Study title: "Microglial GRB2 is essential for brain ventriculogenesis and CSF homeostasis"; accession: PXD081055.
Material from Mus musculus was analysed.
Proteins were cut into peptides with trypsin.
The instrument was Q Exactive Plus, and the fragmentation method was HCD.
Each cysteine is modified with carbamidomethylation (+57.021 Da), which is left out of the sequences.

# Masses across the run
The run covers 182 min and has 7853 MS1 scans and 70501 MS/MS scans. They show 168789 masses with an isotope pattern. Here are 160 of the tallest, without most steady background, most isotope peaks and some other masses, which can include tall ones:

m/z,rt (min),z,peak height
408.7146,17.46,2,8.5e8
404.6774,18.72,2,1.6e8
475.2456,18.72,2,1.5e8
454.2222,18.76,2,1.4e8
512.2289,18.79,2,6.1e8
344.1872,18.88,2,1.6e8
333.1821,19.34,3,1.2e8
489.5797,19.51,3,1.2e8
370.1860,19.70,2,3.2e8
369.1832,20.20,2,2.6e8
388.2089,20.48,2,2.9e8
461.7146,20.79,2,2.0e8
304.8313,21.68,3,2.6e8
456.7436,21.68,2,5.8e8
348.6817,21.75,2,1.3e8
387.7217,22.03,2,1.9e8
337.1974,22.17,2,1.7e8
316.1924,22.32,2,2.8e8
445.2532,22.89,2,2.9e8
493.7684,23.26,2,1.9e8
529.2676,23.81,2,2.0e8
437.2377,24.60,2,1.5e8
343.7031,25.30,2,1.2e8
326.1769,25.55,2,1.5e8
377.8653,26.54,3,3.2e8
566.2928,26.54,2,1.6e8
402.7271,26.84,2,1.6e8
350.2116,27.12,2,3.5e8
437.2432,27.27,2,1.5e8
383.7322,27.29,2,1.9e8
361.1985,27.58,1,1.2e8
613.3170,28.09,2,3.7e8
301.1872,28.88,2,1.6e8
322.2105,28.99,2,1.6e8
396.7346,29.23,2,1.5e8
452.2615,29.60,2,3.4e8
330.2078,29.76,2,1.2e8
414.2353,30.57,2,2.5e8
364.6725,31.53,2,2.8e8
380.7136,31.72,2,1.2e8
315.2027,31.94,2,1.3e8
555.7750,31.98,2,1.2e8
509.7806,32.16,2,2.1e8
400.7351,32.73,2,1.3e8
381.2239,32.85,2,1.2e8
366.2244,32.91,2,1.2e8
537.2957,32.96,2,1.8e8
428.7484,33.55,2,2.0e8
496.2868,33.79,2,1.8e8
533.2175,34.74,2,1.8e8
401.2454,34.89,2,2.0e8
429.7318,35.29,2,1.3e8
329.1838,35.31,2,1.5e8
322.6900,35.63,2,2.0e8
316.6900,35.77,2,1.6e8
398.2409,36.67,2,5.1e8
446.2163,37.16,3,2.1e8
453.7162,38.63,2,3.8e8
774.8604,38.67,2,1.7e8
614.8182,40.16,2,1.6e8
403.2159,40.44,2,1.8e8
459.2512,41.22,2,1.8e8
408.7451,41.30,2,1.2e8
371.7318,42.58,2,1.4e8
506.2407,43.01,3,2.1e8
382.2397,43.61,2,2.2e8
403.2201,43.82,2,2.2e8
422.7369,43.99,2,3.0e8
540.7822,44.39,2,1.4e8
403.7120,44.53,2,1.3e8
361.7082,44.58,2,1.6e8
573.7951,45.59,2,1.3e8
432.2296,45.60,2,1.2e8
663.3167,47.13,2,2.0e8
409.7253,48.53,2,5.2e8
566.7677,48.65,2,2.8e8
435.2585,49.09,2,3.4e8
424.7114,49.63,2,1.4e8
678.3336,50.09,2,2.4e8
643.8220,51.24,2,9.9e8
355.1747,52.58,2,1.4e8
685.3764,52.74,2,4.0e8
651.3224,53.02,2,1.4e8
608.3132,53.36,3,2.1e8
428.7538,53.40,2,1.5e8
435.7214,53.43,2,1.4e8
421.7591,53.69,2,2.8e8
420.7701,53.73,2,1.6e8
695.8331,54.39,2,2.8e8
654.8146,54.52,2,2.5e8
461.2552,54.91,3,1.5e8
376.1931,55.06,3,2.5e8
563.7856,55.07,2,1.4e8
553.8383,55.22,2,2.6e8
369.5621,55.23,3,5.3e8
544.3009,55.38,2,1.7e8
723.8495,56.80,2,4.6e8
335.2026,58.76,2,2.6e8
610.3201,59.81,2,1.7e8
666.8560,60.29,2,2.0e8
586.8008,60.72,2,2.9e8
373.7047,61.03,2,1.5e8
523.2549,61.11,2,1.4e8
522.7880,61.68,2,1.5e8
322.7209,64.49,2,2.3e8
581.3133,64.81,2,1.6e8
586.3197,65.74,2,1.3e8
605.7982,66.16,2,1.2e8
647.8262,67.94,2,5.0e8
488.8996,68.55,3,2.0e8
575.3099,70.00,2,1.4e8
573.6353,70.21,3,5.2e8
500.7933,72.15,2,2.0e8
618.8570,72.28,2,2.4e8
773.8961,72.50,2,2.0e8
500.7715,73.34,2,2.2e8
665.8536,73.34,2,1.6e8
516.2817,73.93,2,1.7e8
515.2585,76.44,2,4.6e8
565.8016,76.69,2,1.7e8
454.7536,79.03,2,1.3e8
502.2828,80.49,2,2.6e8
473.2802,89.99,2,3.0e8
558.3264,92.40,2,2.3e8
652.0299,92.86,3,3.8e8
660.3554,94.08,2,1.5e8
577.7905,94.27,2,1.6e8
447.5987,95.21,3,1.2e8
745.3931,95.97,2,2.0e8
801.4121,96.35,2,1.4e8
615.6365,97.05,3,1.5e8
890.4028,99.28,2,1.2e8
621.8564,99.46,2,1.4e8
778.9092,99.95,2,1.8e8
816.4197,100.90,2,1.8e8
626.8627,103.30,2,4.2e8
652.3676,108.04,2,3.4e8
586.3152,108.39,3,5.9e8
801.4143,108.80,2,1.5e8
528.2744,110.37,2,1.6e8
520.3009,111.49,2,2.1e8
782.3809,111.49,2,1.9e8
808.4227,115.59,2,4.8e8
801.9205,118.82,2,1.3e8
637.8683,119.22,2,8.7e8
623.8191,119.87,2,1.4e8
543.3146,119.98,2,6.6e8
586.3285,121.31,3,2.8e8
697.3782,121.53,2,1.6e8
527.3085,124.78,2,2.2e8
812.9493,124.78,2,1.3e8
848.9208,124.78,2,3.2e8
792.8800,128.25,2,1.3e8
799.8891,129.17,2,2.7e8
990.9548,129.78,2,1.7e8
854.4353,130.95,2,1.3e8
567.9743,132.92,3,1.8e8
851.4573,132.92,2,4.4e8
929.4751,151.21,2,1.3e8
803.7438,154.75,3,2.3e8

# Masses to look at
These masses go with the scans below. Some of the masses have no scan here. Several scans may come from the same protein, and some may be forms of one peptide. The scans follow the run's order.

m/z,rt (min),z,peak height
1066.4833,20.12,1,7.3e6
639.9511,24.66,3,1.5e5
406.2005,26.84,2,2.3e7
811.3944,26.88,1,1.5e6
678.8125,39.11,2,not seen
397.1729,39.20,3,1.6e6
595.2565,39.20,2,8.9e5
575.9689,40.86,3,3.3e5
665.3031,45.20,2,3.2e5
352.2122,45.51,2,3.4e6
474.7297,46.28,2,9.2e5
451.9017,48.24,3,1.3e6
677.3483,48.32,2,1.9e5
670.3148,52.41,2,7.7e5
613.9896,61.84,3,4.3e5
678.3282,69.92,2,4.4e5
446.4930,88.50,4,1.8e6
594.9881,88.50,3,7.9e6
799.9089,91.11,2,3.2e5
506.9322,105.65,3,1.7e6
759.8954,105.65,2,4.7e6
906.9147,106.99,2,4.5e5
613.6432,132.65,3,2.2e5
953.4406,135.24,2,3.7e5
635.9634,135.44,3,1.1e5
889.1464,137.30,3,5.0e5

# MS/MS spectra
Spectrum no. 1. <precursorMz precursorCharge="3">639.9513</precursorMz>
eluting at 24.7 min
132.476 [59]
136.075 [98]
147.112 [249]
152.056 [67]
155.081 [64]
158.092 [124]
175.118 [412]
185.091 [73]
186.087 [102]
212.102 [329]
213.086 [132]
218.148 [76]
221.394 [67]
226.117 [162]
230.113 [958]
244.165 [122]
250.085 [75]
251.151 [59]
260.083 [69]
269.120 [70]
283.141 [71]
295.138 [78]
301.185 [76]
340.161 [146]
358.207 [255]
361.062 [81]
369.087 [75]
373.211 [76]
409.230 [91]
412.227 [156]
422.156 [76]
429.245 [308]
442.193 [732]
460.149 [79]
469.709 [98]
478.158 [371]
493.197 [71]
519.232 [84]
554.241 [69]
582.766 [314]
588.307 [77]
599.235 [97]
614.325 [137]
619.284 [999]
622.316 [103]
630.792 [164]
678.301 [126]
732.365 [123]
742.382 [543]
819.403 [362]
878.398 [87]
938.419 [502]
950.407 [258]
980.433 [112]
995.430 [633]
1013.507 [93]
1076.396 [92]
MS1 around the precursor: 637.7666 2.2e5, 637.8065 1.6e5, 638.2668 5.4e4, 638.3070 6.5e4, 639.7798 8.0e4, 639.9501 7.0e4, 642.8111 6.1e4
Peak annotations: 147.112 -> y_1 +K | 301.185 -> y_3 +PG | 358.207 -> y_4 +G | 429.245 -> y_5 +A | 614.325 -> y_7 +GQ | 742.382 -> y_9 +GA | 1013.507 -> y_12 +GDV | 478.158 -> b_5 | 1076.396 -> b_11 | 185.091 -> b_2-CH4SO | 460.149 -> b_5-H2O | 186.087 -> GAG internal | 212.102 -> GPG internal | 226.117 -> AGP internal | 283.141 -> AGPG internal | 340.161 -> PQN internal | 599.235 -> PQNSGD internal
Proposed peptides: {"TM(ox)GGDPQNSGDVGAGQAGPGK isolated at M+1": 0.90}
From: Capping protein inhibiting regulator of actin like (Cracdl, E9Q3M9)

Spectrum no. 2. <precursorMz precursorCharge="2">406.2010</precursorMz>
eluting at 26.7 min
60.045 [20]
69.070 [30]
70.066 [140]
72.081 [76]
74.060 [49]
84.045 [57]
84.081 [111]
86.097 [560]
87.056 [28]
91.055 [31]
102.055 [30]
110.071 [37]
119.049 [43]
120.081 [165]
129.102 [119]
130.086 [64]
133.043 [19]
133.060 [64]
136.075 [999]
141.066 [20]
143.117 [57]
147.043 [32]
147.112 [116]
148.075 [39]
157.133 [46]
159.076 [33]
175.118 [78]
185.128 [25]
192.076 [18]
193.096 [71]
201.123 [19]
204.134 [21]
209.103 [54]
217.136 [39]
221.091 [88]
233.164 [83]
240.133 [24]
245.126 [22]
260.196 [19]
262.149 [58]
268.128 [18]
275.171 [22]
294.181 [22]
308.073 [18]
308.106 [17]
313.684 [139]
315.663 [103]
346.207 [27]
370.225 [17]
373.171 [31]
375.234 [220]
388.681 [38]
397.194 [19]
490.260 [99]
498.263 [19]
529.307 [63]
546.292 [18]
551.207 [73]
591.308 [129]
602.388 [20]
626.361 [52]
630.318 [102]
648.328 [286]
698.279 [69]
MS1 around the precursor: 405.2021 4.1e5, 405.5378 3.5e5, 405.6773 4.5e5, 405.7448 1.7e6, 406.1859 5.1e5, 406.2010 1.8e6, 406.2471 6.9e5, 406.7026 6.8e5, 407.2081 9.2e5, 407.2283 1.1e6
Peak annotations: 175.118 -> y_1 +R | 262.149 -> y_2 +S | 375.234 -> y_3 +L | 490.260 -> y_4 +D | 591.308 -> y_5 +T | 648.328 -> y_6 +G | 221.091 -> b_2 +YG | 245.126 -> y_2-NH3 | 630.318 -> y_6-H2O | 315.663 -> y_6-H2O++ | 193.096 -> a_2 | 397.194 -> p-H2O++ | 141.066 -> GT-H2O internal | 159.076 -> GT internal | 201.123 -> LS internal | 60.045 -> immonium S | 74.060 -> immonium T | 86.097 -> immonium L/I | 136.075 -> immonium Y
Proposed peptides: {"YGTDLSR": 0.99}
From: Sodium/potassium-transporting ATPase subunit alpha-1 (Atp1a1, Q8VDN2)

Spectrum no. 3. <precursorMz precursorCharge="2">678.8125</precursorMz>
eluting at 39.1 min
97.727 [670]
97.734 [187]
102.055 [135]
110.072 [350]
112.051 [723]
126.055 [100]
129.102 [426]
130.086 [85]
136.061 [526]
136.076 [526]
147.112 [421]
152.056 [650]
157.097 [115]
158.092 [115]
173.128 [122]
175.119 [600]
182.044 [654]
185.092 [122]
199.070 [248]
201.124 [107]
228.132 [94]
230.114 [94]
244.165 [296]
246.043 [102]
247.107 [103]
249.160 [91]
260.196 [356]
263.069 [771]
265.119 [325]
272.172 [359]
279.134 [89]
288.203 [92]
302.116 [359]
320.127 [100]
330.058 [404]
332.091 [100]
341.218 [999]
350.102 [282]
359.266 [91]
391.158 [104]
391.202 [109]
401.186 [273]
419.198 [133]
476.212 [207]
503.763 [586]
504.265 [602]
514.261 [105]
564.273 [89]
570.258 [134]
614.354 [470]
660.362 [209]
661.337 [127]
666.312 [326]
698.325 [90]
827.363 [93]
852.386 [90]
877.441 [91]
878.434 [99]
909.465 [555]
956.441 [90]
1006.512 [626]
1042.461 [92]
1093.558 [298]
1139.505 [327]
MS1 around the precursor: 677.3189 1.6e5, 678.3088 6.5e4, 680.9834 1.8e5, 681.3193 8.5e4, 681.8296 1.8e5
Peak annotations: 147.112 -> y_1 +K | 244.165 -> y_2 +P | 341.218 -> y_3 +P | 909.465 -> y_9 | 1006.512 -> y_10 +P | 503.763 -> y_10++ | 1093.558 -> y_11 +S | 263.069 -> b_2 +DM(ox) | 350.102 -> b_3 +S | 129.102 -> y_1-H2O | 130.086 -> y_1-NH3 | 199.070 -> b_2-CH4SO | 332.091 -> b_3-H2O | 102.055 -> immonium E | 504.265 -> y_10++ isotope
Proposed peptides: {"DM(ox)SPPEGDVAPPK isolated at M+1": 0.99}
From: Capping protein inhibiting regulator of actin like (Cracdl, E9Q3M9)

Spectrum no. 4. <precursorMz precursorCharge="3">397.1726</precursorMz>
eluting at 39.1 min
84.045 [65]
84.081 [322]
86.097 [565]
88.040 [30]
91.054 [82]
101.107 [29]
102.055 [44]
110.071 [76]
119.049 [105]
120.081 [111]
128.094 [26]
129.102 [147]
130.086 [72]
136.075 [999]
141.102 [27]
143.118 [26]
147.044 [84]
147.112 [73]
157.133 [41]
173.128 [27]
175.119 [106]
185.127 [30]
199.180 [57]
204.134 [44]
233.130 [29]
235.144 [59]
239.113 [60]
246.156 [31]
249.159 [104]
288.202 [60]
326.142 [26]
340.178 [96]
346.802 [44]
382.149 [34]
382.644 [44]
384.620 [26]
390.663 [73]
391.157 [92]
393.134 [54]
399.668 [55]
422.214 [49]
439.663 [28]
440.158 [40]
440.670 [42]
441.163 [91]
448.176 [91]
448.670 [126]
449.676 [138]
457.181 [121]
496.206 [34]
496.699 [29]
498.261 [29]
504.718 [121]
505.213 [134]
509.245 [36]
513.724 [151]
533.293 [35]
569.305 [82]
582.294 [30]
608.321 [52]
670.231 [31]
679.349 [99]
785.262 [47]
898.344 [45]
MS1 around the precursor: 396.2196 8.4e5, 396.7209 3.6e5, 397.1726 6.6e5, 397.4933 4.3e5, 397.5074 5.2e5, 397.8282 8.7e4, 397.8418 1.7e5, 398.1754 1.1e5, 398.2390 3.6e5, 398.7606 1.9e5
Peak annotations: 147.112 -> y_1 +K | 399.668 -> y_6++ | 457.181 -> y_7++ +D | 513.724 -> y_8++ +I | 129.102 -> y_1-H2O | 130.086 -> y_1-NH3 | 390.663 -> y_6-H2O++ | 391.157 -> y_6-NH3++ | 448.176 -> y_7-H2O++ | 448.670 -> y_7-NH3++ | 504.718 -> y_8-H2O++ | 505.213 -> y_8-NH3++ | 249.159 -> a_2 | 84.045 -> immonium E-H2O | 84.081 -> immonium K-NH3 | 86.097 -> immonium L/I | 88.040 -> immonium D | 101.107 -> immonium K | 102.055 -> immonium E | 136.075 -> immonium Y
Proposed peptides: {"YIDQEELNK, carrying a calcium ion in place of two protons (+37.947 Da) at an undetermined site": 0.90}
From: Heat shock protein HSP 90-beta (Hsp90ab1, P11499) (or a close relative)

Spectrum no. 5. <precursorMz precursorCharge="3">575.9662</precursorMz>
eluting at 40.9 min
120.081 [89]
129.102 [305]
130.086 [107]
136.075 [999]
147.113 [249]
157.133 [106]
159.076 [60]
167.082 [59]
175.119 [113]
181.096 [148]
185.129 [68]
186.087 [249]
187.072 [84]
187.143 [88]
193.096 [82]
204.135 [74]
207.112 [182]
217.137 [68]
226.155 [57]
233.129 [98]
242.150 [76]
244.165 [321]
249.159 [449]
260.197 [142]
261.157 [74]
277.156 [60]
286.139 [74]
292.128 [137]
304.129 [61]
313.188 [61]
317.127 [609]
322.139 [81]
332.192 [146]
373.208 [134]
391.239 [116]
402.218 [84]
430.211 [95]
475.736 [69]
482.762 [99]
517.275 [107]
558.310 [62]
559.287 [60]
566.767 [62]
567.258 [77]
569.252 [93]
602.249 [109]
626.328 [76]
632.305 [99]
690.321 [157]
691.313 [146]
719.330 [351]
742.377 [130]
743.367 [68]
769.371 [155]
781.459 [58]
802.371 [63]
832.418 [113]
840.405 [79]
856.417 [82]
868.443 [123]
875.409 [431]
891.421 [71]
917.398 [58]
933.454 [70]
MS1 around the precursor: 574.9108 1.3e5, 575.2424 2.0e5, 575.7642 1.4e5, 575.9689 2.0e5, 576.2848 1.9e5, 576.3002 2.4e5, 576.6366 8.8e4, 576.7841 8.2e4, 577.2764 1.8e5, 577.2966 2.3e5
Peak annotations: 147.113 -> y_1 +K | 244.165 -> y_2 +P | 373.208 -> y_3 +E | 856.417 -> y_8 | 292.128 -> b_2 +YQ | 129.102 -> y_1-H2O | 130.086 -> y_1-NH3 | 226.155 -> y_2-H2O | 136.075 -> immonium Y
Proposed peptides: {"YQLSIHKNPNASEPK": 0.90}
From: Sodium/potassium-transporting ATPase subunit alpha-1 (Atp1a1, Q8VDN2)

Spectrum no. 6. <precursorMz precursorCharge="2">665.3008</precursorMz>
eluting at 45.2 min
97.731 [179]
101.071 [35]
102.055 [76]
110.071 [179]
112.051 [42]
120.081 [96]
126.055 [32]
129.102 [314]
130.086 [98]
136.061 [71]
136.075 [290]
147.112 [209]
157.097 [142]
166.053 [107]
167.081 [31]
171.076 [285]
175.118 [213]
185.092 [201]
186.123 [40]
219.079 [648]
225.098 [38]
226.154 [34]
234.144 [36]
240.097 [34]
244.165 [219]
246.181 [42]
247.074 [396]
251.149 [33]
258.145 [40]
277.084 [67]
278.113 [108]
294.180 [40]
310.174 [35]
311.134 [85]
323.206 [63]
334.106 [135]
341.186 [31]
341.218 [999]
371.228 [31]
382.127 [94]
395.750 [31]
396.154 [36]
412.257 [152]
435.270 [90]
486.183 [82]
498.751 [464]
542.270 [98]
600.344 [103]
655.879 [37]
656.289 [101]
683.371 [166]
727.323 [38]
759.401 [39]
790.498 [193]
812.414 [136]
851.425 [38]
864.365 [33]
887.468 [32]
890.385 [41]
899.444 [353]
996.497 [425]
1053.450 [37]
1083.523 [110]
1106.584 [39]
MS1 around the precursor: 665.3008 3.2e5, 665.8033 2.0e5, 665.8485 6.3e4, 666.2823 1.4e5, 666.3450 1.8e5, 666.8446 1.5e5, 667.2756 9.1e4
Peak annotations: 147.112 -> y_1 +K | 244.165 -> y_2 +P | 341.218 -> y_3 +P | 412.257 -> y_4 +A | 683.371 -> y_7 +GDV | 812.414 -> y_8 +E | 899.444 -> y_9 +S | 996.497 -> y_10 +P | 498.751 -> y_10++ | 1083.523 -> y_11 +S | 542.270 -> y_11++ | 247.074 -> b_2 +DM | 334.106 -> b_3 +S | 129.102 -> y_1-H2O | 130.086 -> y_1-NH3 | 226.154 -> y_2-H2O | 323.206 -> y_3-H2O | 219.079 -> a_2 | 157.097 -> SP-CO internal | 167.081 -> SP-H2O internal | 185.092 -> SP internal | 486.183 -> PSEGD internal | 102.055 -> immonium E
Proposed peptides: {"DMSPSEGDVAPPK": 0.99}
From: Capping protein inhibiting regulator of actin like (Cracdl, E9Q3M9)

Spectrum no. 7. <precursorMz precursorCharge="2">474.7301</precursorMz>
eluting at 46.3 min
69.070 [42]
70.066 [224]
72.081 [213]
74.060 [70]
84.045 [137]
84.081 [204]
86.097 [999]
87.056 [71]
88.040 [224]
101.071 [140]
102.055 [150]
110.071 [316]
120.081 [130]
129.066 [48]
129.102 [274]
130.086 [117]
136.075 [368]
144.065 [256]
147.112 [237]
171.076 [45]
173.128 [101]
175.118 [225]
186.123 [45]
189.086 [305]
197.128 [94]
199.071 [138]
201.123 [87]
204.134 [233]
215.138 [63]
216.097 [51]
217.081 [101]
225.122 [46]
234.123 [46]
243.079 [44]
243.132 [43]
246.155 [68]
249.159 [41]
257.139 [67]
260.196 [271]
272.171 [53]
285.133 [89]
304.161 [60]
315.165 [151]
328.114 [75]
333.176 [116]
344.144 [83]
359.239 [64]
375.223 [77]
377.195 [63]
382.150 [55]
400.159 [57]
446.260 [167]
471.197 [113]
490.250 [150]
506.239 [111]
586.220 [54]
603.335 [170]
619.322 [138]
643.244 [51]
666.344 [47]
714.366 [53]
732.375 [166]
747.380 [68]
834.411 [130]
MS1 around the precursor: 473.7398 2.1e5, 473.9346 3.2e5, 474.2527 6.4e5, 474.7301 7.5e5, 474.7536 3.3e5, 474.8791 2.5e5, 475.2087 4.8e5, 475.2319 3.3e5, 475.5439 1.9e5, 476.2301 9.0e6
Peak annotations: 147.112 -> y_1 +K | 260.196 -> y_2 +L | 375.223 -> y_3 +D | 490.250 -> y_4 +D | 603.335 -> y_5 +I | 732.375 -> y_6 +E | 217.081 -> b_2 +DT | 129.102 -> y_1-H2O | 130.086 -> y_1-NH3 | 714.366 -> y_6-H2O | 199.071 -> b_2-H2O | 328.114 -> b_3-H2O | 88.040 -> a_1 | 189.086 -> a_2 | 344.144 -> IDD internal | 74.060 -> immonium T | 84.045 -> immonium E-H2O | 84.081 -> immonium K-NH3 | 86.097 -> immonium L/I | 102.055 -> immonium E
Proposed peptides: {"DTEIDDLK": 0.99}
From: Syntaphilin (Snph, Q80U23)
Likely also present: HFDADGNGYIEGK/3 at m/z 474.88, with 204.134 -> y_2 | 285.133 -> b_2 | 333.176 -> y_3 | 400.159 -> b_3 | 446.260 -> y_4 | 471.197 -> b_4 | 586.220 -> b_5 | 643.244 -> b_6 | 666.344 -> y_6

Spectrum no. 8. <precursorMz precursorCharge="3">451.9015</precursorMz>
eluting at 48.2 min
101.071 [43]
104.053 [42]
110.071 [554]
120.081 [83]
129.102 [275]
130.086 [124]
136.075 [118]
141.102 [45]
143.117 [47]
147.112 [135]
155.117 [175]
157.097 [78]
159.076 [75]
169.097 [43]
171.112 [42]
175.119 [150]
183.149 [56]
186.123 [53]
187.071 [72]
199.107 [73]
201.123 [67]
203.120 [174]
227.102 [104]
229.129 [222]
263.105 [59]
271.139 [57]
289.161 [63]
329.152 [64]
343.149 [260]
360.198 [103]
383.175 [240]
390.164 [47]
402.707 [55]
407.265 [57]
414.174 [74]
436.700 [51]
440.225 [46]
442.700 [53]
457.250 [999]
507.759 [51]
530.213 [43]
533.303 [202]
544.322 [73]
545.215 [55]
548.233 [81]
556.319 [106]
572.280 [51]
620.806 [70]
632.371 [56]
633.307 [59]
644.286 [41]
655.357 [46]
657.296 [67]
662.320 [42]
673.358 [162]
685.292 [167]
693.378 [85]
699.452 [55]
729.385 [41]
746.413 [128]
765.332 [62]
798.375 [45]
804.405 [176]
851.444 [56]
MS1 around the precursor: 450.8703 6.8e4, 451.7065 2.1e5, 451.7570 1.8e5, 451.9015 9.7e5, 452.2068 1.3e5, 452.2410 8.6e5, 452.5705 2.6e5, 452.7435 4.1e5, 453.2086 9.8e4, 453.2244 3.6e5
Peak annotations: 175.119 -> y_1 +R | 289.161 -> y_3 +GG | 360.198 -> y_4 +A | 457.250 -> y_5 +P | 229.129 -> y_5++ | 556.319 -> y_6 +V | 693.378 -> y_7 +H | 851.444 -> y_9 +SA | 507.759 -> y_10++ +Y | 572.280 -> y_11++ +E | 620.806 -> y_12++ +P | 798.375 -> b_7 | 440.225 -> y_5-NH3 | 183.149 -> a_2 | 390.164 -> PEY internal | 548.233 -> PEYSA internal | 685.292 -> PEYSAH internal | 110.071 -> immonium H | 136.075 -> immonium Y
Proposed peptides: {"LPEYSAHVPAGGR": 0.99}
From: Capping protein inhibiting regulator of actin like (Cracdl, E9Q3M9)
Likely also present: VMEHFIK/2 at m/z 452.24, with 147.112 -> y_1 | 407.265 -> y_3 | 544.322 -> y_4 | 644.286 -> b_5 | 804.405 -> y_6

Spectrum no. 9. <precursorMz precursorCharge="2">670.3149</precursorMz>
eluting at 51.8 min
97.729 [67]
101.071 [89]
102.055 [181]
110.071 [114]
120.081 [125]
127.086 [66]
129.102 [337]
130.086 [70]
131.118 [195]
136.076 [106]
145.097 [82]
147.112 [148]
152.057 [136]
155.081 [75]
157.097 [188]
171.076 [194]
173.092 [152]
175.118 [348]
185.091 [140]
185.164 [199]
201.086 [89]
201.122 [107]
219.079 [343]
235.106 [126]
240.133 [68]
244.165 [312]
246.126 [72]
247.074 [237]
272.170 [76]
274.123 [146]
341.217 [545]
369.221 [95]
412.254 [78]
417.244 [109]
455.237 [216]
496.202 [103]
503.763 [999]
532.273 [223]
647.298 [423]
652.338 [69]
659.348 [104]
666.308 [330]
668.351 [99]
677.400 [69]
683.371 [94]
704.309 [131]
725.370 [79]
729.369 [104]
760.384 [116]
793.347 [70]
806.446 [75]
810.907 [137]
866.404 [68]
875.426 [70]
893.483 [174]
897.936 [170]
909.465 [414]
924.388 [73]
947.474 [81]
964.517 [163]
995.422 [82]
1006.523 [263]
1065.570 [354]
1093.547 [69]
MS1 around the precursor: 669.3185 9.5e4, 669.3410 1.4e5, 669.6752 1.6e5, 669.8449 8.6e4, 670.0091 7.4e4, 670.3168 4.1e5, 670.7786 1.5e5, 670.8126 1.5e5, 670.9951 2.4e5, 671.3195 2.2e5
Peak annotations: 147.112 -> y_1 +K | 244.165 -> y_2 +P | 341.217 -> y_3 +P | 412.254 -> y_4 +A | 683.371 -> y_7 +GDV | 909.465 -> y_9 +PE | 455.237 -> y_9++ | 1006.523 -> y_10 +P | 503.763 -> y_10++ | 1093.547 -> y_11 +S | 247.074 -> b_2 +DM | 129.102 -> y_1-H2O | 130.086 -> y_1-NH3 | 219.079 -> a_2 | 496.202 -> PPEGD internal | 102.055 -> immonium E
Proposed peptides: {"DMSPPEGDVAPPK": 0.99}
From: Capping protein inhibiting regulator of actin like (Cracdl, E9Q3M9)

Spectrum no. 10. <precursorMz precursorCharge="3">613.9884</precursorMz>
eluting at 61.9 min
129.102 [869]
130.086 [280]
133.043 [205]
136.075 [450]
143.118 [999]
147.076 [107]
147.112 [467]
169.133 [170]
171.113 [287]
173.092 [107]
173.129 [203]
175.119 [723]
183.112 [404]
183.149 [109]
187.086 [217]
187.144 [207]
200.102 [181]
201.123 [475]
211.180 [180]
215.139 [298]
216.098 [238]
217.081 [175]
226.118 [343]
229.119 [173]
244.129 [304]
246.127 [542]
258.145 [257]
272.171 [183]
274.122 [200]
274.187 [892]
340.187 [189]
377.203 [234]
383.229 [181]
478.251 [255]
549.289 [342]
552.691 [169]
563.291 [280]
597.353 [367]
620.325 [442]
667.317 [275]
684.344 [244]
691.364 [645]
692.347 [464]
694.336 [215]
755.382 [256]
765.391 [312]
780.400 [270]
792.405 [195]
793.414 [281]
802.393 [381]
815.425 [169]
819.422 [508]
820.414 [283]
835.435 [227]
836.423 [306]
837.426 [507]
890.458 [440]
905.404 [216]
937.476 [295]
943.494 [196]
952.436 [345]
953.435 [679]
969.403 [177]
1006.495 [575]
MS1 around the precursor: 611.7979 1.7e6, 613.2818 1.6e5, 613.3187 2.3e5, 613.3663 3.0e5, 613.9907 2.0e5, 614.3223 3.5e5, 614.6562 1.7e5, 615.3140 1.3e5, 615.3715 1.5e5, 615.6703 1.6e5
Peak annotations: 147.112 -> y_1 +K | 377.203 -> y_3 +TE | 478.251 -> y_4 +T | 549.289 -> y_5 +A | 620.325 -> y_6 +A | 691.364 -> y_7 +A | 819.422 -> y_8 +Q | 890.458 -> y_9 +A | 835.435 -> y_16++ | 171.113 -> b_2 +GI | 258.145 -> b_3 +S | 837.426 -> b_8 | 129.102 -> y_1-H2O | 130.086 -> y_1-NH3 | 802.393 -> y_8-NH3 | 143.118 -> a_2 | 226.118 -> AAT-H2O internal | 244.129 -> AAT internal
Proposed peptides: {"GISLSHQNLAQAAATTEK": 0.99}
From: Capping protein inhibiting regulator of actin like (Cracdl, E9Q3M9)

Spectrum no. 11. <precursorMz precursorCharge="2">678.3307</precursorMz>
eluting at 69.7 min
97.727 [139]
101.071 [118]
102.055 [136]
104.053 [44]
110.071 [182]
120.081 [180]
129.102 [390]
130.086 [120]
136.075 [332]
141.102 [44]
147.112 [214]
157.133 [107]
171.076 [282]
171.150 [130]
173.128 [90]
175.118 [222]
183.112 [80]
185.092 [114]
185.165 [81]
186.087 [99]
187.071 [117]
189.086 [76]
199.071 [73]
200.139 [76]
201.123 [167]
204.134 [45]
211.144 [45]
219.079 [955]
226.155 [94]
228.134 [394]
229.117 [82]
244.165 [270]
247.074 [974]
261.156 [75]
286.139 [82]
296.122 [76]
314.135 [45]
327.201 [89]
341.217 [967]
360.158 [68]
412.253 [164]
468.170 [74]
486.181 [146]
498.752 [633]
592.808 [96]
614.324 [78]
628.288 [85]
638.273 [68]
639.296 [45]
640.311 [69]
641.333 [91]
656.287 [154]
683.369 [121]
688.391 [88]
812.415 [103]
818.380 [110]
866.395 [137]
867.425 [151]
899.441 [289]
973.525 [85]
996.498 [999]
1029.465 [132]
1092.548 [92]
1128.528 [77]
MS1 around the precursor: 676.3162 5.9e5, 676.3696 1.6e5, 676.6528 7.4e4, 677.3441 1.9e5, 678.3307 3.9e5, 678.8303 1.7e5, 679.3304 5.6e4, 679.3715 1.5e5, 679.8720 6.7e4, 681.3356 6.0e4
Peak annotations: 147.112 -> y_1 +K | 244.165 -> y_2 +P | 341.217 -> y_3 +P | 412.253 -> y_4 +A | 683.369 -> y_7 +GDV | 812.415 -> y_8 +E | 899.441 -> y_9 +S | 996.498 -> y_10 +P | 498.752 -> y_10++ | 247.074 -> b_2 +DM | 360.158 -> b_3 +L | 129.102 -> y_1-H2O | 130.086 -> y_1-NH3 | 226.155 -> y_2-H2O | 1092.548 -> y_11-NH3 | 219.079 -> a_2 | 185.092 -> PS internal | 187.071 -> EG internal | 211.144 -> LP internal | 286.139 -> DVA internal | 296.122 -> PSE-H2O internal | 314.135 -> PSE internal | 486.181 -> PSEGD internal | 102.055 -> immonium E | 104.053 -> immonium M
Proposed peptides: {"DMLPSEGDVAPPK": 0.99}
From: Capping protein inhibiting regulator of actin like (Cracdl, E9Q3M9)

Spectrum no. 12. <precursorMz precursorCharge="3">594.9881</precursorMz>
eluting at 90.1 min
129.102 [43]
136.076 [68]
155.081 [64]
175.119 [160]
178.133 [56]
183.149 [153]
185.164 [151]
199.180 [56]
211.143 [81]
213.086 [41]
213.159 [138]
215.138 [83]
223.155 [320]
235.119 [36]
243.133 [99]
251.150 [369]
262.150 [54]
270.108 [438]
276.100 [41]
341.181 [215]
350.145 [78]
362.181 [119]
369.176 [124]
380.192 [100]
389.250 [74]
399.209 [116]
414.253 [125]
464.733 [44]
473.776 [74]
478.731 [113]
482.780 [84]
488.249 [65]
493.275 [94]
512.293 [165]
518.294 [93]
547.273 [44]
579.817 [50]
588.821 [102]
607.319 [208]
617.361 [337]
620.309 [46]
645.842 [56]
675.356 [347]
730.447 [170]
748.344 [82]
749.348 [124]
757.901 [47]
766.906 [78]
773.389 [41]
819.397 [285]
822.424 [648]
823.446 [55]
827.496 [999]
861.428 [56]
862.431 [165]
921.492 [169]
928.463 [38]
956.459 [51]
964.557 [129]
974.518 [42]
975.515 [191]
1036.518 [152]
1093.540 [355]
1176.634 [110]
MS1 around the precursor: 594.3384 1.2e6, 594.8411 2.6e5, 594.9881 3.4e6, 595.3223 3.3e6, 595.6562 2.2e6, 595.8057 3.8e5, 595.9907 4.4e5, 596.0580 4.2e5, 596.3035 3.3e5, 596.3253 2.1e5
Peak annotations: 175.119 -> y_1 +R | 389.250 -> y_3 +TL | 518.294 -> y_4 +E | 617.361 -> y_5 +V | 730.447 -> y_6 +I | 827.496 -> y_7 +P | 414.253 -> y_7++ | 964.557 -> y_8 +H | 482.780 -> y_8++ | 1176.634 -> y_10 +PD | 588.821 -> y_10++ | 645.842 -> y_11++ +N | 766.906 -> y_13++ +EI | 823.446 -> y_14++ +L | 251.150 -> b_2 +HL | 380.192 -> b_3 +E | 493.275 -> b_4 +I | 607.319 -> b_5 +N | 819.397 -> b_7 +PD | 956.459 -> b_8 +H | 478.731 -> b_8++ | 473.776 -> y_8-H2O++ | 579.817 -> y_10-H2O++ | 757.901 -> y_13-H2O++ | 362.181 -> b_3-H2O | 223.155 -> a_2 | 928.463 -> a_8 | 183.149 -> PI-CO internal | 185.164 -> IV-CO internal | 211.143 -> PI internal | 213.086 -> PD internal | 213.159 -> IV internal | 215.138 -> TL internal | 235.119 -> HP internal | 243.133 -> LE internal | 350.145 -> PDH internal
Proposed peptides: {"HLEINPDHPIVETLR": 0.99}
From: Heat shock protein HSP 90-beta (Hsp90ab1, P11499)

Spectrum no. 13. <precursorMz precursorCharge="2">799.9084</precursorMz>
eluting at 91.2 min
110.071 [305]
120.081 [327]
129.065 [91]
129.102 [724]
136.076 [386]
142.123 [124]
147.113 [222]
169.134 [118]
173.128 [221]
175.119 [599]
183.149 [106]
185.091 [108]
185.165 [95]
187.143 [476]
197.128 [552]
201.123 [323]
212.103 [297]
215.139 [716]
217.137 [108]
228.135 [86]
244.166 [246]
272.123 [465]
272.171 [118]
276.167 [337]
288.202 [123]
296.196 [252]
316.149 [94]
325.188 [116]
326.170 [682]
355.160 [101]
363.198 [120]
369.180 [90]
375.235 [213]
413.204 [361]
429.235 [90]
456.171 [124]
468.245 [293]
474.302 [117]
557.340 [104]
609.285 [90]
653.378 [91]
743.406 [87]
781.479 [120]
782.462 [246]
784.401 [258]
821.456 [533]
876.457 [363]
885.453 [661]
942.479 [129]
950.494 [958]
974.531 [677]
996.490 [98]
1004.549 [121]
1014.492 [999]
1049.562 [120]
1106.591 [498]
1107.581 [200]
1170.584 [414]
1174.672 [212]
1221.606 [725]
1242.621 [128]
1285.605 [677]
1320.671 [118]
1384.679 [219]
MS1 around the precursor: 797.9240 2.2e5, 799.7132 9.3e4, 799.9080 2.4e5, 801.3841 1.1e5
Peak annotations: 175.119 -> y_1 +R | 276.167 -> y_2 +T | 375.235 -> y_3 +V | 474.302 -> y_4 +V | 784.401 -> y_6 +YM(ox) | 885.453 -> y_7 +T | 1014.492 -> y_8 +E | 1170.584 -> y_10 +GV | 1285.605 -> y_11 +D | 1384.679 -> y_12 +V | 215.139 -> b_2 +LT | 429.235 -> b_4 +VD | 557.340 -> y_5-CH4SO | 821.456 -> y_7-CH4SO | 950.494 -> y_8-CH4SO | 996.490 -> y_8-H2O | 1049.562 -> y_9-CH4SO | 1106.591 -> y_10-CH4SO | 1221.606 -> y_11-CH4SO | 1320.671 -> y_12-CH4SO | 197.128 -> b_2-H2O | 296.196 -> b_3-H2O | 468.245 -> b_5-H2O | 187.143 -> a_2 | 272.123 -> VDG internal | 316.149 -> TVD internal | 136.076 -> immonium Y
Proposed peptides: {"LTVDGVETYM(ox)VVTR": 0.99}
From: Phosphatidylinositol 5-phosphate 4-kinase type-2 beta (Pip4k2b, Q80XI4)

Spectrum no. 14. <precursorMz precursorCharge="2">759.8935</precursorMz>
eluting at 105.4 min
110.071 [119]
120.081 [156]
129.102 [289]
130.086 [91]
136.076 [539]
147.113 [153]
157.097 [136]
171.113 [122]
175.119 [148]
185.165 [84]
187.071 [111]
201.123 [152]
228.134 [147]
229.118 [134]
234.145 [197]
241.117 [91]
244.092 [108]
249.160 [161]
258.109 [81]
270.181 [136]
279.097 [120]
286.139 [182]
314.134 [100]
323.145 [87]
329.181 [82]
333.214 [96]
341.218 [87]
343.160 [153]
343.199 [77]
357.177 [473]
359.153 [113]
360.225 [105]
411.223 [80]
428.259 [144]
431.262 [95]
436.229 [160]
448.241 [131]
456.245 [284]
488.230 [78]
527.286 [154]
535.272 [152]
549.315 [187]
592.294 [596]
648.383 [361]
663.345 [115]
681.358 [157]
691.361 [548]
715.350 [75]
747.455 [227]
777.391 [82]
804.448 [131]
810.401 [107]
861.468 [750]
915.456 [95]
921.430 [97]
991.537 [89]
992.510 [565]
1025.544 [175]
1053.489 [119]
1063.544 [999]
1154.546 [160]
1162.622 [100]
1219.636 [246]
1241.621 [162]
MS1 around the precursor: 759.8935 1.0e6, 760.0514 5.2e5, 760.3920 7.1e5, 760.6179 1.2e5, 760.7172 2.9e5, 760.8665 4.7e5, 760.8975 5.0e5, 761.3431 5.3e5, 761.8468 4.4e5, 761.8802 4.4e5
Peak annotations: 147.113 -> y_1 +K | 234.145 -> y_2 +S | 333.214 -> y_3 +V | 448.241 -> y_4 +D | 535.272 -> y_5 +S | 592.294 -> y_6 +G | 691.361 -> y_7 +V | 804.448 -> y_8 +I | 861.468 -> y_9 +G | 992.510 -> y_10 +M | 1063.544 -> y_11 +A | 1162.622 -> y_12 +V | 1219.636 -> y_13 +G | 187.071 -> b_2 +AD | 357.177 -> b_4 +IG | 456.245 -> b_5 +V | 527.286 -> b_6 +A | 715.350 -> b_8 +MG | 129.102 -> y_1-H2O | 130.086 -> y_1-NH3 | 329.181 -> a_4 | 157.097 -> GV internal | 171.113 -> IG internal | 201.123 -> DI-CO internal | 228.134 -> GVA internal | 229.118 -> DI internal | 270.181 -> IGV internal | 286.139 -> DIG internal | 341.218 -> IGVA internal
Proposed peptides: {"ADIGVAMGIVGSDVSK": 0.99}
From: Sodium/potassium-transporting ATPase subunit alpha-1 (Atp1a1, Q8VDN2)

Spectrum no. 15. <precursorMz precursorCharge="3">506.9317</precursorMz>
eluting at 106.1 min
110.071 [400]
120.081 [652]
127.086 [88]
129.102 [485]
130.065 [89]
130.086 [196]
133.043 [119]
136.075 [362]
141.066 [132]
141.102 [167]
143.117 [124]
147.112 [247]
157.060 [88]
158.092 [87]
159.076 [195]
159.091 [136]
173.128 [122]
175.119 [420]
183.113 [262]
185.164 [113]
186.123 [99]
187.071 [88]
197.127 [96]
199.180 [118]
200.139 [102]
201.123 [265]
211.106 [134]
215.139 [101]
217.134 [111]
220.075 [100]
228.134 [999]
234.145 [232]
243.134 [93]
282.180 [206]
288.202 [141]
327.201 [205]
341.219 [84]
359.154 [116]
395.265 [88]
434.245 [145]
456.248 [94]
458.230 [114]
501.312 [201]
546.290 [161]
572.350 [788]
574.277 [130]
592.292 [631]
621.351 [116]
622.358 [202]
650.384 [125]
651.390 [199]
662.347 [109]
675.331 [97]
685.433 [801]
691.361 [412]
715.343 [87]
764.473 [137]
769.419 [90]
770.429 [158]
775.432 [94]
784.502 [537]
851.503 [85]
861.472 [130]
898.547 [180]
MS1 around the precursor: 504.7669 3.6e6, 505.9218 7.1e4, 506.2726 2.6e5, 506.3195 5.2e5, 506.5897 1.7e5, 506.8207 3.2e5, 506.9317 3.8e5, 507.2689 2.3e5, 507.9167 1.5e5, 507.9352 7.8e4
Same neutral mass as scan 14, at another charge. Recurring here: that scan's b_2, b_5, b_8, y_1, y_2, y_6, y_7 and y_9.
Peak annotations: 147.112 -> y_1 +K | 234.145 -> y_2 +S | 592.292 -> y_6 | 691.361 -> y_7 +V | 861.472 -> y_9 +GI | 187.071 -> b_2 +AD | 456.248 -> b_5 +IGV | 715.343 -> b_8 +AMG | 129.102 -> y_1-H2O | 130.086 -> y_1-NH3 | 574.277 -> y_6-H2O | 159.076 -> a_2
Proposed peptides: {"ADIGVAMGIVGSDVSK": 0.99}
From: Sodium/potassium-transporting ATPase subunit alpha-1 (Atp1a1, Q8VDN2)
Likely also present: LNVLANVIR/2 at m/z 506.32, with 175.119 -> y_1 | 228.134 -> b_2 | 288.202 -> y_2 | 327.201 -> b_3 | 501.312 -> y_4 | 572.350 -> y_5 | 685.433 -> y_6 | 784.502 -> y_7 | 898.547 -> y_8

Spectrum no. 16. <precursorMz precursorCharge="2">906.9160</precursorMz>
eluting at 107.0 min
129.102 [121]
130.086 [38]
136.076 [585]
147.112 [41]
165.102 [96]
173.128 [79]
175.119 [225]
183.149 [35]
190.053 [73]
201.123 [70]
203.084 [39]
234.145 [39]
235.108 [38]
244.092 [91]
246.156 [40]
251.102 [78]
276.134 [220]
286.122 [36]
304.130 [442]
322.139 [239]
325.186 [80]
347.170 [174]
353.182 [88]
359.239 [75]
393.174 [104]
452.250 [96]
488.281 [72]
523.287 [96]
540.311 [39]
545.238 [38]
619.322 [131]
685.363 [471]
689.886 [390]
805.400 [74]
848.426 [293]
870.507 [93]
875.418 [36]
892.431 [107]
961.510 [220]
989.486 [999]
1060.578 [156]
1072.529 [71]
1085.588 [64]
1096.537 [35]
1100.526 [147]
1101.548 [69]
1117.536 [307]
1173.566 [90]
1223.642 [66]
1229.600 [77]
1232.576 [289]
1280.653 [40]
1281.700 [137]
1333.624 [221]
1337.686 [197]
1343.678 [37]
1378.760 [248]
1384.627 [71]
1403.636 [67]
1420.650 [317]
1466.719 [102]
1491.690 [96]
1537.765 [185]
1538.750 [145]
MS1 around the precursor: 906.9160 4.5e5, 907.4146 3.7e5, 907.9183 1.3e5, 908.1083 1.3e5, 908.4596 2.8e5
Peak annotations: 175.119 -> y_1 +R | 246.156 -> y_2 +A | 359.239 -> y_3 +L | 488.281 -> y_4 +E | 619.322 -> y_5 +M | 805.400 -> y_6 +W | 892.431 -> y_7 +S | 989.486 -> y_8 +P | 1117.536 -> y_9 +Q | 1232.576 -> y_10 +D | 1333.624 -> y_11 +T | 1420.650 -> y_12 +S | 1491.690 -> y_13 +A | 322.139 -> b_3 +ASY | 393.174 -> b_4 +A | 875.418 -> y_7-NH3 | 1100.526 -> y_9-NH3 | 1403.636 -> y_12-NH3 | 304.130 -> b_3-H2O | 235.108 -> YA internal | 244.092 -> DQ internal | 251.102 -> SY internal | 136.076 -> immonium Y
Proposed peptides: {"ASYASTDQPSWMELAR": 0.99}
From: Capping protein inhibiting regulator of actin like (Cracdl, E9Q3M9)

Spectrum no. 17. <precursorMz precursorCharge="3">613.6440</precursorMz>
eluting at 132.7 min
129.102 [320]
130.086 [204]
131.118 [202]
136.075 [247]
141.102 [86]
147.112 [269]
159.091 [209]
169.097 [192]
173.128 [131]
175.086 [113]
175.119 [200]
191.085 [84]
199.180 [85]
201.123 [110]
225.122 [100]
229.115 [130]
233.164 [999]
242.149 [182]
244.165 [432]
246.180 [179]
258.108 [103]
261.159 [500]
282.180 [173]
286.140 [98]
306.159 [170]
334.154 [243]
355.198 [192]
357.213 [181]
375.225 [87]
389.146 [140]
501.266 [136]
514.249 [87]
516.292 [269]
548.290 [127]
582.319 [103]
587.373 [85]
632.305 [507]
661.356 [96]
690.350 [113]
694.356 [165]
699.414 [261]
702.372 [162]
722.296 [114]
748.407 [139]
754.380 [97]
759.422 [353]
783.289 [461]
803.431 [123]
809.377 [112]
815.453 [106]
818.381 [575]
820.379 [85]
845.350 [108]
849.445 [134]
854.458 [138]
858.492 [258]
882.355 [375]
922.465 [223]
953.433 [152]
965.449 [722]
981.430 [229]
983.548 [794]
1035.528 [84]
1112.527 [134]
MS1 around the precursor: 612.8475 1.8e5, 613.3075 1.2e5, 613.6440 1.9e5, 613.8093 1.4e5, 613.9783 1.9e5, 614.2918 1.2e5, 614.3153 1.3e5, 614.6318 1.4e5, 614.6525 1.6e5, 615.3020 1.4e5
Peak annotations: 147.112 -> y_1 +K | 246.180 -> y_2 +V | 375.225 -> y_3 +E | 587.373 -> y_5 +LV | 759.422 -> y_7 +GD | 858.492 -> y_8 +V | 754.380 -> y_14++ | 783.289 -> b_7 | 882.355 -> b_8 +V | 981.430 -> b_9 +V | 129.102 -> y_1-H2O | 130.086 -> y_1-NH3 | 357.213 -> y_3-H2O | 191.085 -> a_2 | 953.433 -> a_9 | 286.140 -> GDL internal
Proposed peptides: {"MSINAEDVVVGDLVEVK + a sodium ion in place of a proton (+21.982 Da) (site open)": 0.90}
From: Sodium/potassium-transporting ATPase subunit alpha-1 (Atp1a1, Q8VDN2)

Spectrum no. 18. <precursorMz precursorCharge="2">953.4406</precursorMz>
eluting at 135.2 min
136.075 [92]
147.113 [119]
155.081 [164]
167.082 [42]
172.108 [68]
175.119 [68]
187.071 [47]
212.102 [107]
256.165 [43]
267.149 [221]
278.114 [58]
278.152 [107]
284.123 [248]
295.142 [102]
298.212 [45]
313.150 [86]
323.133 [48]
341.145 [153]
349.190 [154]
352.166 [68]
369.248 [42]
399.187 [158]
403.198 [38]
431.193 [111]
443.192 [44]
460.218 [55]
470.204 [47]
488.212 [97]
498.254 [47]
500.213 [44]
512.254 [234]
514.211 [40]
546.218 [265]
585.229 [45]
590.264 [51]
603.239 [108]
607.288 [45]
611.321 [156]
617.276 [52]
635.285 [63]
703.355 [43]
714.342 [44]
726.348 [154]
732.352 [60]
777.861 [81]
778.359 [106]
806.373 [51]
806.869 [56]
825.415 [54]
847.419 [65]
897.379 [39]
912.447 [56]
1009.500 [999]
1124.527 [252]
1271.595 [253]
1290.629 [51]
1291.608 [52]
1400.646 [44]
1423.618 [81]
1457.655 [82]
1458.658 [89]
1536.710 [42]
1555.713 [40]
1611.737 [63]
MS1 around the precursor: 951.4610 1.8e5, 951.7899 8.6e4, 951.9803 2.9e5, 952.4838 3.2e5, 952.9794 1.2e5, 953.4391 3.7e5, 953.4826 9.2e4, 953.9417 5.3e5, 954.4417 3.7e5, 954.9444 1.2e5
Peak annotations: 147.113 -> y_1 +K | 278.152 -> y_2 +M | 349.190 -> y_3 +A | 512.254 -> y_4 +Y | 611.321 -> y_5 +V | 726.348 -> y_6 +D | 825.415 -> y_7 +V | 912.447 -> y_8 +S | 1009.500 -> y_9 +P | 1124.527 -> y_10 +D | 1271.595 -> y_11 +F | 1400.646 -> y_12 +E | 1457.655 -> y_13 +G | 777.861 -> y_14++ +P | 1611.737 -> y_15 +G | 806.373 -> y_15++ | 295.142 -> b_2 +FF | 352.166 -> b_3 +G | 635.285 -> b_6 +PGE | 897.379 -> b_8 +FD | 1536.710 -> y_14-H2O | 617.276 -> b_6-H2O | 267.149 -> a_2 | 607.288 -> a_6 | 155.081 -> GP internal | 187.071 -> GE internal | 212.102 -> GPG internal | 284.123 -> PGE internal | 341.145 -> GPGE internal | 399.187 -> DPSV internal | 431.193 -> PGEF internal | 498.254 -> PSVDV internal | 546.218 -> PGEFD internal | 136.075 -> immonium Y | 778.359 -> y_14++ isotope | 806.869 -> y_15++ isotope | 1458.658 -> y_13 isotope
Proposed peptides: {"FFGPGEFDPSVDVYAMK": 0.99}
From: Phosphatidylinositol 5-phosphate 4-kinase type-2 beta (Pip4k2b, Q80XI4)

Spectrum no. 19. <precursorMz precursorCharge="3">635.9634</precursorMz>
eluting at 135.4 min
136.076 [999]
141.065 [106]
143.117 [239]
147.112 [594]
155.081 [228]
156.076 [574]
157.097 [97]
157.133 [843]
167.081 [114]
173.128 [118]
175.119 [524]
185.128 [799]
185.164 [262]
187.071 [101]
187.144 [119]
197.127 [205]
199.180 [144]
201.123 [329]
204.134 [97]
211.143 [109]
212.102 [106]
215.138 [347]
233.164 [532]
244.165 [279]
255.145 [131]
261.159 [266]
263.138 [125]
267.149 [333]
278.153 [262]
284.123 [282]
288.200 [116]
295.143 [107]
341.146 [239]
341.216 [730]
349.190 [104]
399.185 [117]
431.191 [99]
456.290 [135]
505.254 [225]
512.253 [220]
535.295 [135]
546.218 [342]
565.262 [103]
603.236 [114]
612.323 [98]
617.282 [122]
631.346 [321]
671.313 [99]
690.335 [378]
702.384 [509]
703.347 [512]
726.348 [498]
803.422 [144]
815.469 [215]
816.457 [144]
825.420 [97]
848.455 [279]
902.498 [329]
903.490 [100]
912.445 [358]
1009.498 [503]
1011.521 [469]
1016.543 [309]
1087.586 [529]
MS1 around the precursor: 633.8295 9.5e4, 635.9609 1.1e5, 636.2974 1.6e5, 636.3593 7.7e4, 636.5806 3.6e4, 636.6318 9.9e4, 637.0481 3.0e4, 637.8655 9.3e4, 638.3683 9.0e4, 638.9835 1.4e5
The same neutral mass as scan 18, at another charge and at about the same time. Shared peaks include scan 18's y_1, y_2, y_3, y_4, y_6, y_7, y_8 and y_9.
Peak annotations: 147.112 -> y_1 +K | 278.153 -> y_2 +M | 349.190 -> y_3 +A | 512.253 -> y_4 +Y | 726.348 -> y_6 +DV | 825.420 -> y_7 +V | 912.445 -> y_8 +S | 1009.498 -> y_9 +P | 505.254 -> y_9++ | 295.143 -> b_2 +FF | 267.149 -> a_2 | 212.102 -> GPG internal | 284.123 -> PGE internal | 341.146 -> GPGE internal | 399.185 -> DPSV internal | 431.191 -> PGEF internal | 546.218 -> PGEFD internal | 136.076 -> immonium Y
Proposed peptides: {"FFGPGEFDPSVDVYAMK": 0.99}
From: Phosphatidylinositol 5-phosphate 4-kinase type-2 beta (Pip4k2b, Q80XI4)

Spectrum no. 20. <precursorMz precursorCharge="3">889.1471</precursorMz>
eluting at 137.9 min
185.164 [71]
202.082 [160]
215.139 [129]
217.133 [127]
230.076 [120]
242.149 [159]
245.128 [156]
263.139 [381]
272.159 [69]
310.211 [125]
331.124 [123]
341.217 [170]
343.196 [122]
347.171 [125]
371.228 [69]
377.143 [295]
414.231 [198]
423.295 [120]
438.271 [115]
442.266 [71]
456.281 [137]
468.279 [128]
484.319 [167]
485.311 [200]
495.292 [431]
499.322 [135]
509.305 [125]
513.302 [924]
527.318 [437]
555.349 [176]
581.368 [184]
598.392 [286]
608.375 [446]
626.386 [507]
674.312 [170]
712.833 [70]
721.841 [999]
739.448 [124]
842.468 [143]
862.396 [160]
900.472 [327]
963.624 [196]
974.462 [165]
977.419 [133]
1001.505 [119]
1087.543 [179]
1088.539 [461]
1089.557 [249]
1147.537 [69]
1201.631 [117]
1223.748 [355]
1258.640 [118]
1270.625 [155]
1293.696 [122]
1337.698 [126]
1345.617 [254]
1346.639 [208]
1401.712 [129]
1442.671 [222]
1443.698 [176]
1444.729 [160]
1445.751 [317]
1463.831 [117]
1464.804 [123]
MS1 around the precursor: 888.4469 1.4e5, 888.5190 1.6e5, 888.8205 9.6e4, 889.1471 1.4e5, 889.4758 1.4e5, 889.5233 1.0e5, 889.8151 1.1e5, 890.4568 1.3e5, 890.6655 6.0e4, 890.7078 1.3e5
Peak annotations: 674.312 -> y_6 | 862.396 -> y_8 +TS | 977.419 -> y_9 +D | 1147.537 -> y_11 +GL | 1345.617 -> y_13 +PT | 1442.671 -> y_14 +P | 721.841 -> y_14++ | 963.624 -> b_9 | 1223.748 -> b_11 +PY | 712.833 -> y_14-H2O++
Proposed peptides: {"KPLLPSLTLPYPPTGLDTSPGESER": 0.90}
From: Capping protein inhibiting regulator of actin like (Cracdl, E9Q3M9)

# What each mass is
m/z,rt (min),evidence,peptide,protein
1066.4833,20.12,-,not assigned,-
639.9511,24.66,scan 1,TM(ox)GGDPQNSGDVGAGQAGPGK isolated at M+1,Cracdl
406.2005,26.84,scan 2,YGTDLSR,Atp1a1
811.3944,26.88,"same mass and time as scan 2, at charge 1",YGTDLSR,Atp1a1
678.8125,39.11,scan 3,DM(ox)SPPEGDVAPPK isolated at M+1,Cracdl
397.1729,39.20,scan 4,YIDQEELNK + a calcium ion in place of two protons (+37.947 Da) (site open),Hsp90ab1 (or a close relative)
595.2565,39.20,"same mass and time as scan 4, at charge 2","YIDQEELNK and a calcium ion in place of two protons (+37.947 Da), position not fixed by the fragments",Hsp90ab1 (or a close relative)
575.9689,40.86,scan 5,YQLSIHKNPNASEPK,Atp1a1
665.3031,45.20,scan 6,DMSPSEGDVAPPK,Cracdl
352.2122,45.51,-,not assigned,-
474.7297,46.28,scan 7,DTEIDDLK,Snph
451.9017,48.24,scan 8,LPEYSAHVPAGGR,Cracdl
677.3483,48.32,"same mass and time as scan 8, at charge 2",LPEYSAHVPAGGR,Cracdl
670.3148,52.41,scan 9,DMSPPEGDVAPPK,Cracdl
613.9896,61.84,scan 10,GISLSHQNLAQAAATTEK,Cracdl
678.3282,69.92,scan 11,DMLPSEGDVAPPK,Cracdl
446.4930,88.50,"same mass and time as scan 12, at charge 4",HLEINPDHPIVETLR,Hsp90ab1
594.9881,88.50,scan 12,HLEINPDHPIVETLR,Hsp90ab1
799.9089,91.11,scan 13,LTVDGVETYM(ox)VVTR,Pip4k2b
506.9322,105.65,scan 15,ADIGVAMGIVGSDVSK,Atp1a1
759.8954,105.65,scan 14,ADIGVAMGIVGSDVSK,Atp1a1
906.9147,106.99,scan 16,ASYASTDQPSWMELAR,Cracdl
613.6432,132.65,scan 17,"MSINAEDVVVGDLVEVK plus a sodium ion in place of a proton (+21.982 Da), site not determined",Atp1a1
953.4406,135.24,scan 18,FFGPGEFDPSVDVYAMK,Pip4k2b
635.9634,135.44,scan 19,FFGPGEFDPSVDVYAMK,Pip4k2b
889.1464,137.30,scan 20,KPLLPSLTLPYPPTGLDTSPGESER,Cracdl

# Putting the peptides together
- Scans 1, 3, 6, 8, 9, 10, 11, 16 and 20: 8 peptides of Capping protein inhibiting regulator of actin like (Cracdl, E9Q3M9). These scans cover residues 484-496, 505-517, 568-580, 804-816, 846-866, 974-998, 1121-1138 and 1146-1161 of its 1175 residues.
- Scans 2, 5, 14, 15 and 17: 4 peptides of Sodium/potassium-transporting ATPase subunit alpha-1 (Atp1a1, Q8VDN2). These scans cover residues 55-61, 178-194, 488-502 and 728-743 of its 1023 residues.
- Scans 4 and 12: 2 peptides of Heat shock protein HSP 90-beta (Hsp90ab1, P11499). These scans cover residues 276-284 and 625-639 of its 724 residues. 1 of the peptides could also come from a close relative.
- Scans 13, 18 and 19: 2 peptides of Phosphatidylinositol 5-phosphate 4-kinase type-2 beta (Pip4k2b, Q80XI4). These scans cover residues 189-202 and 336-352 of its 416 residues.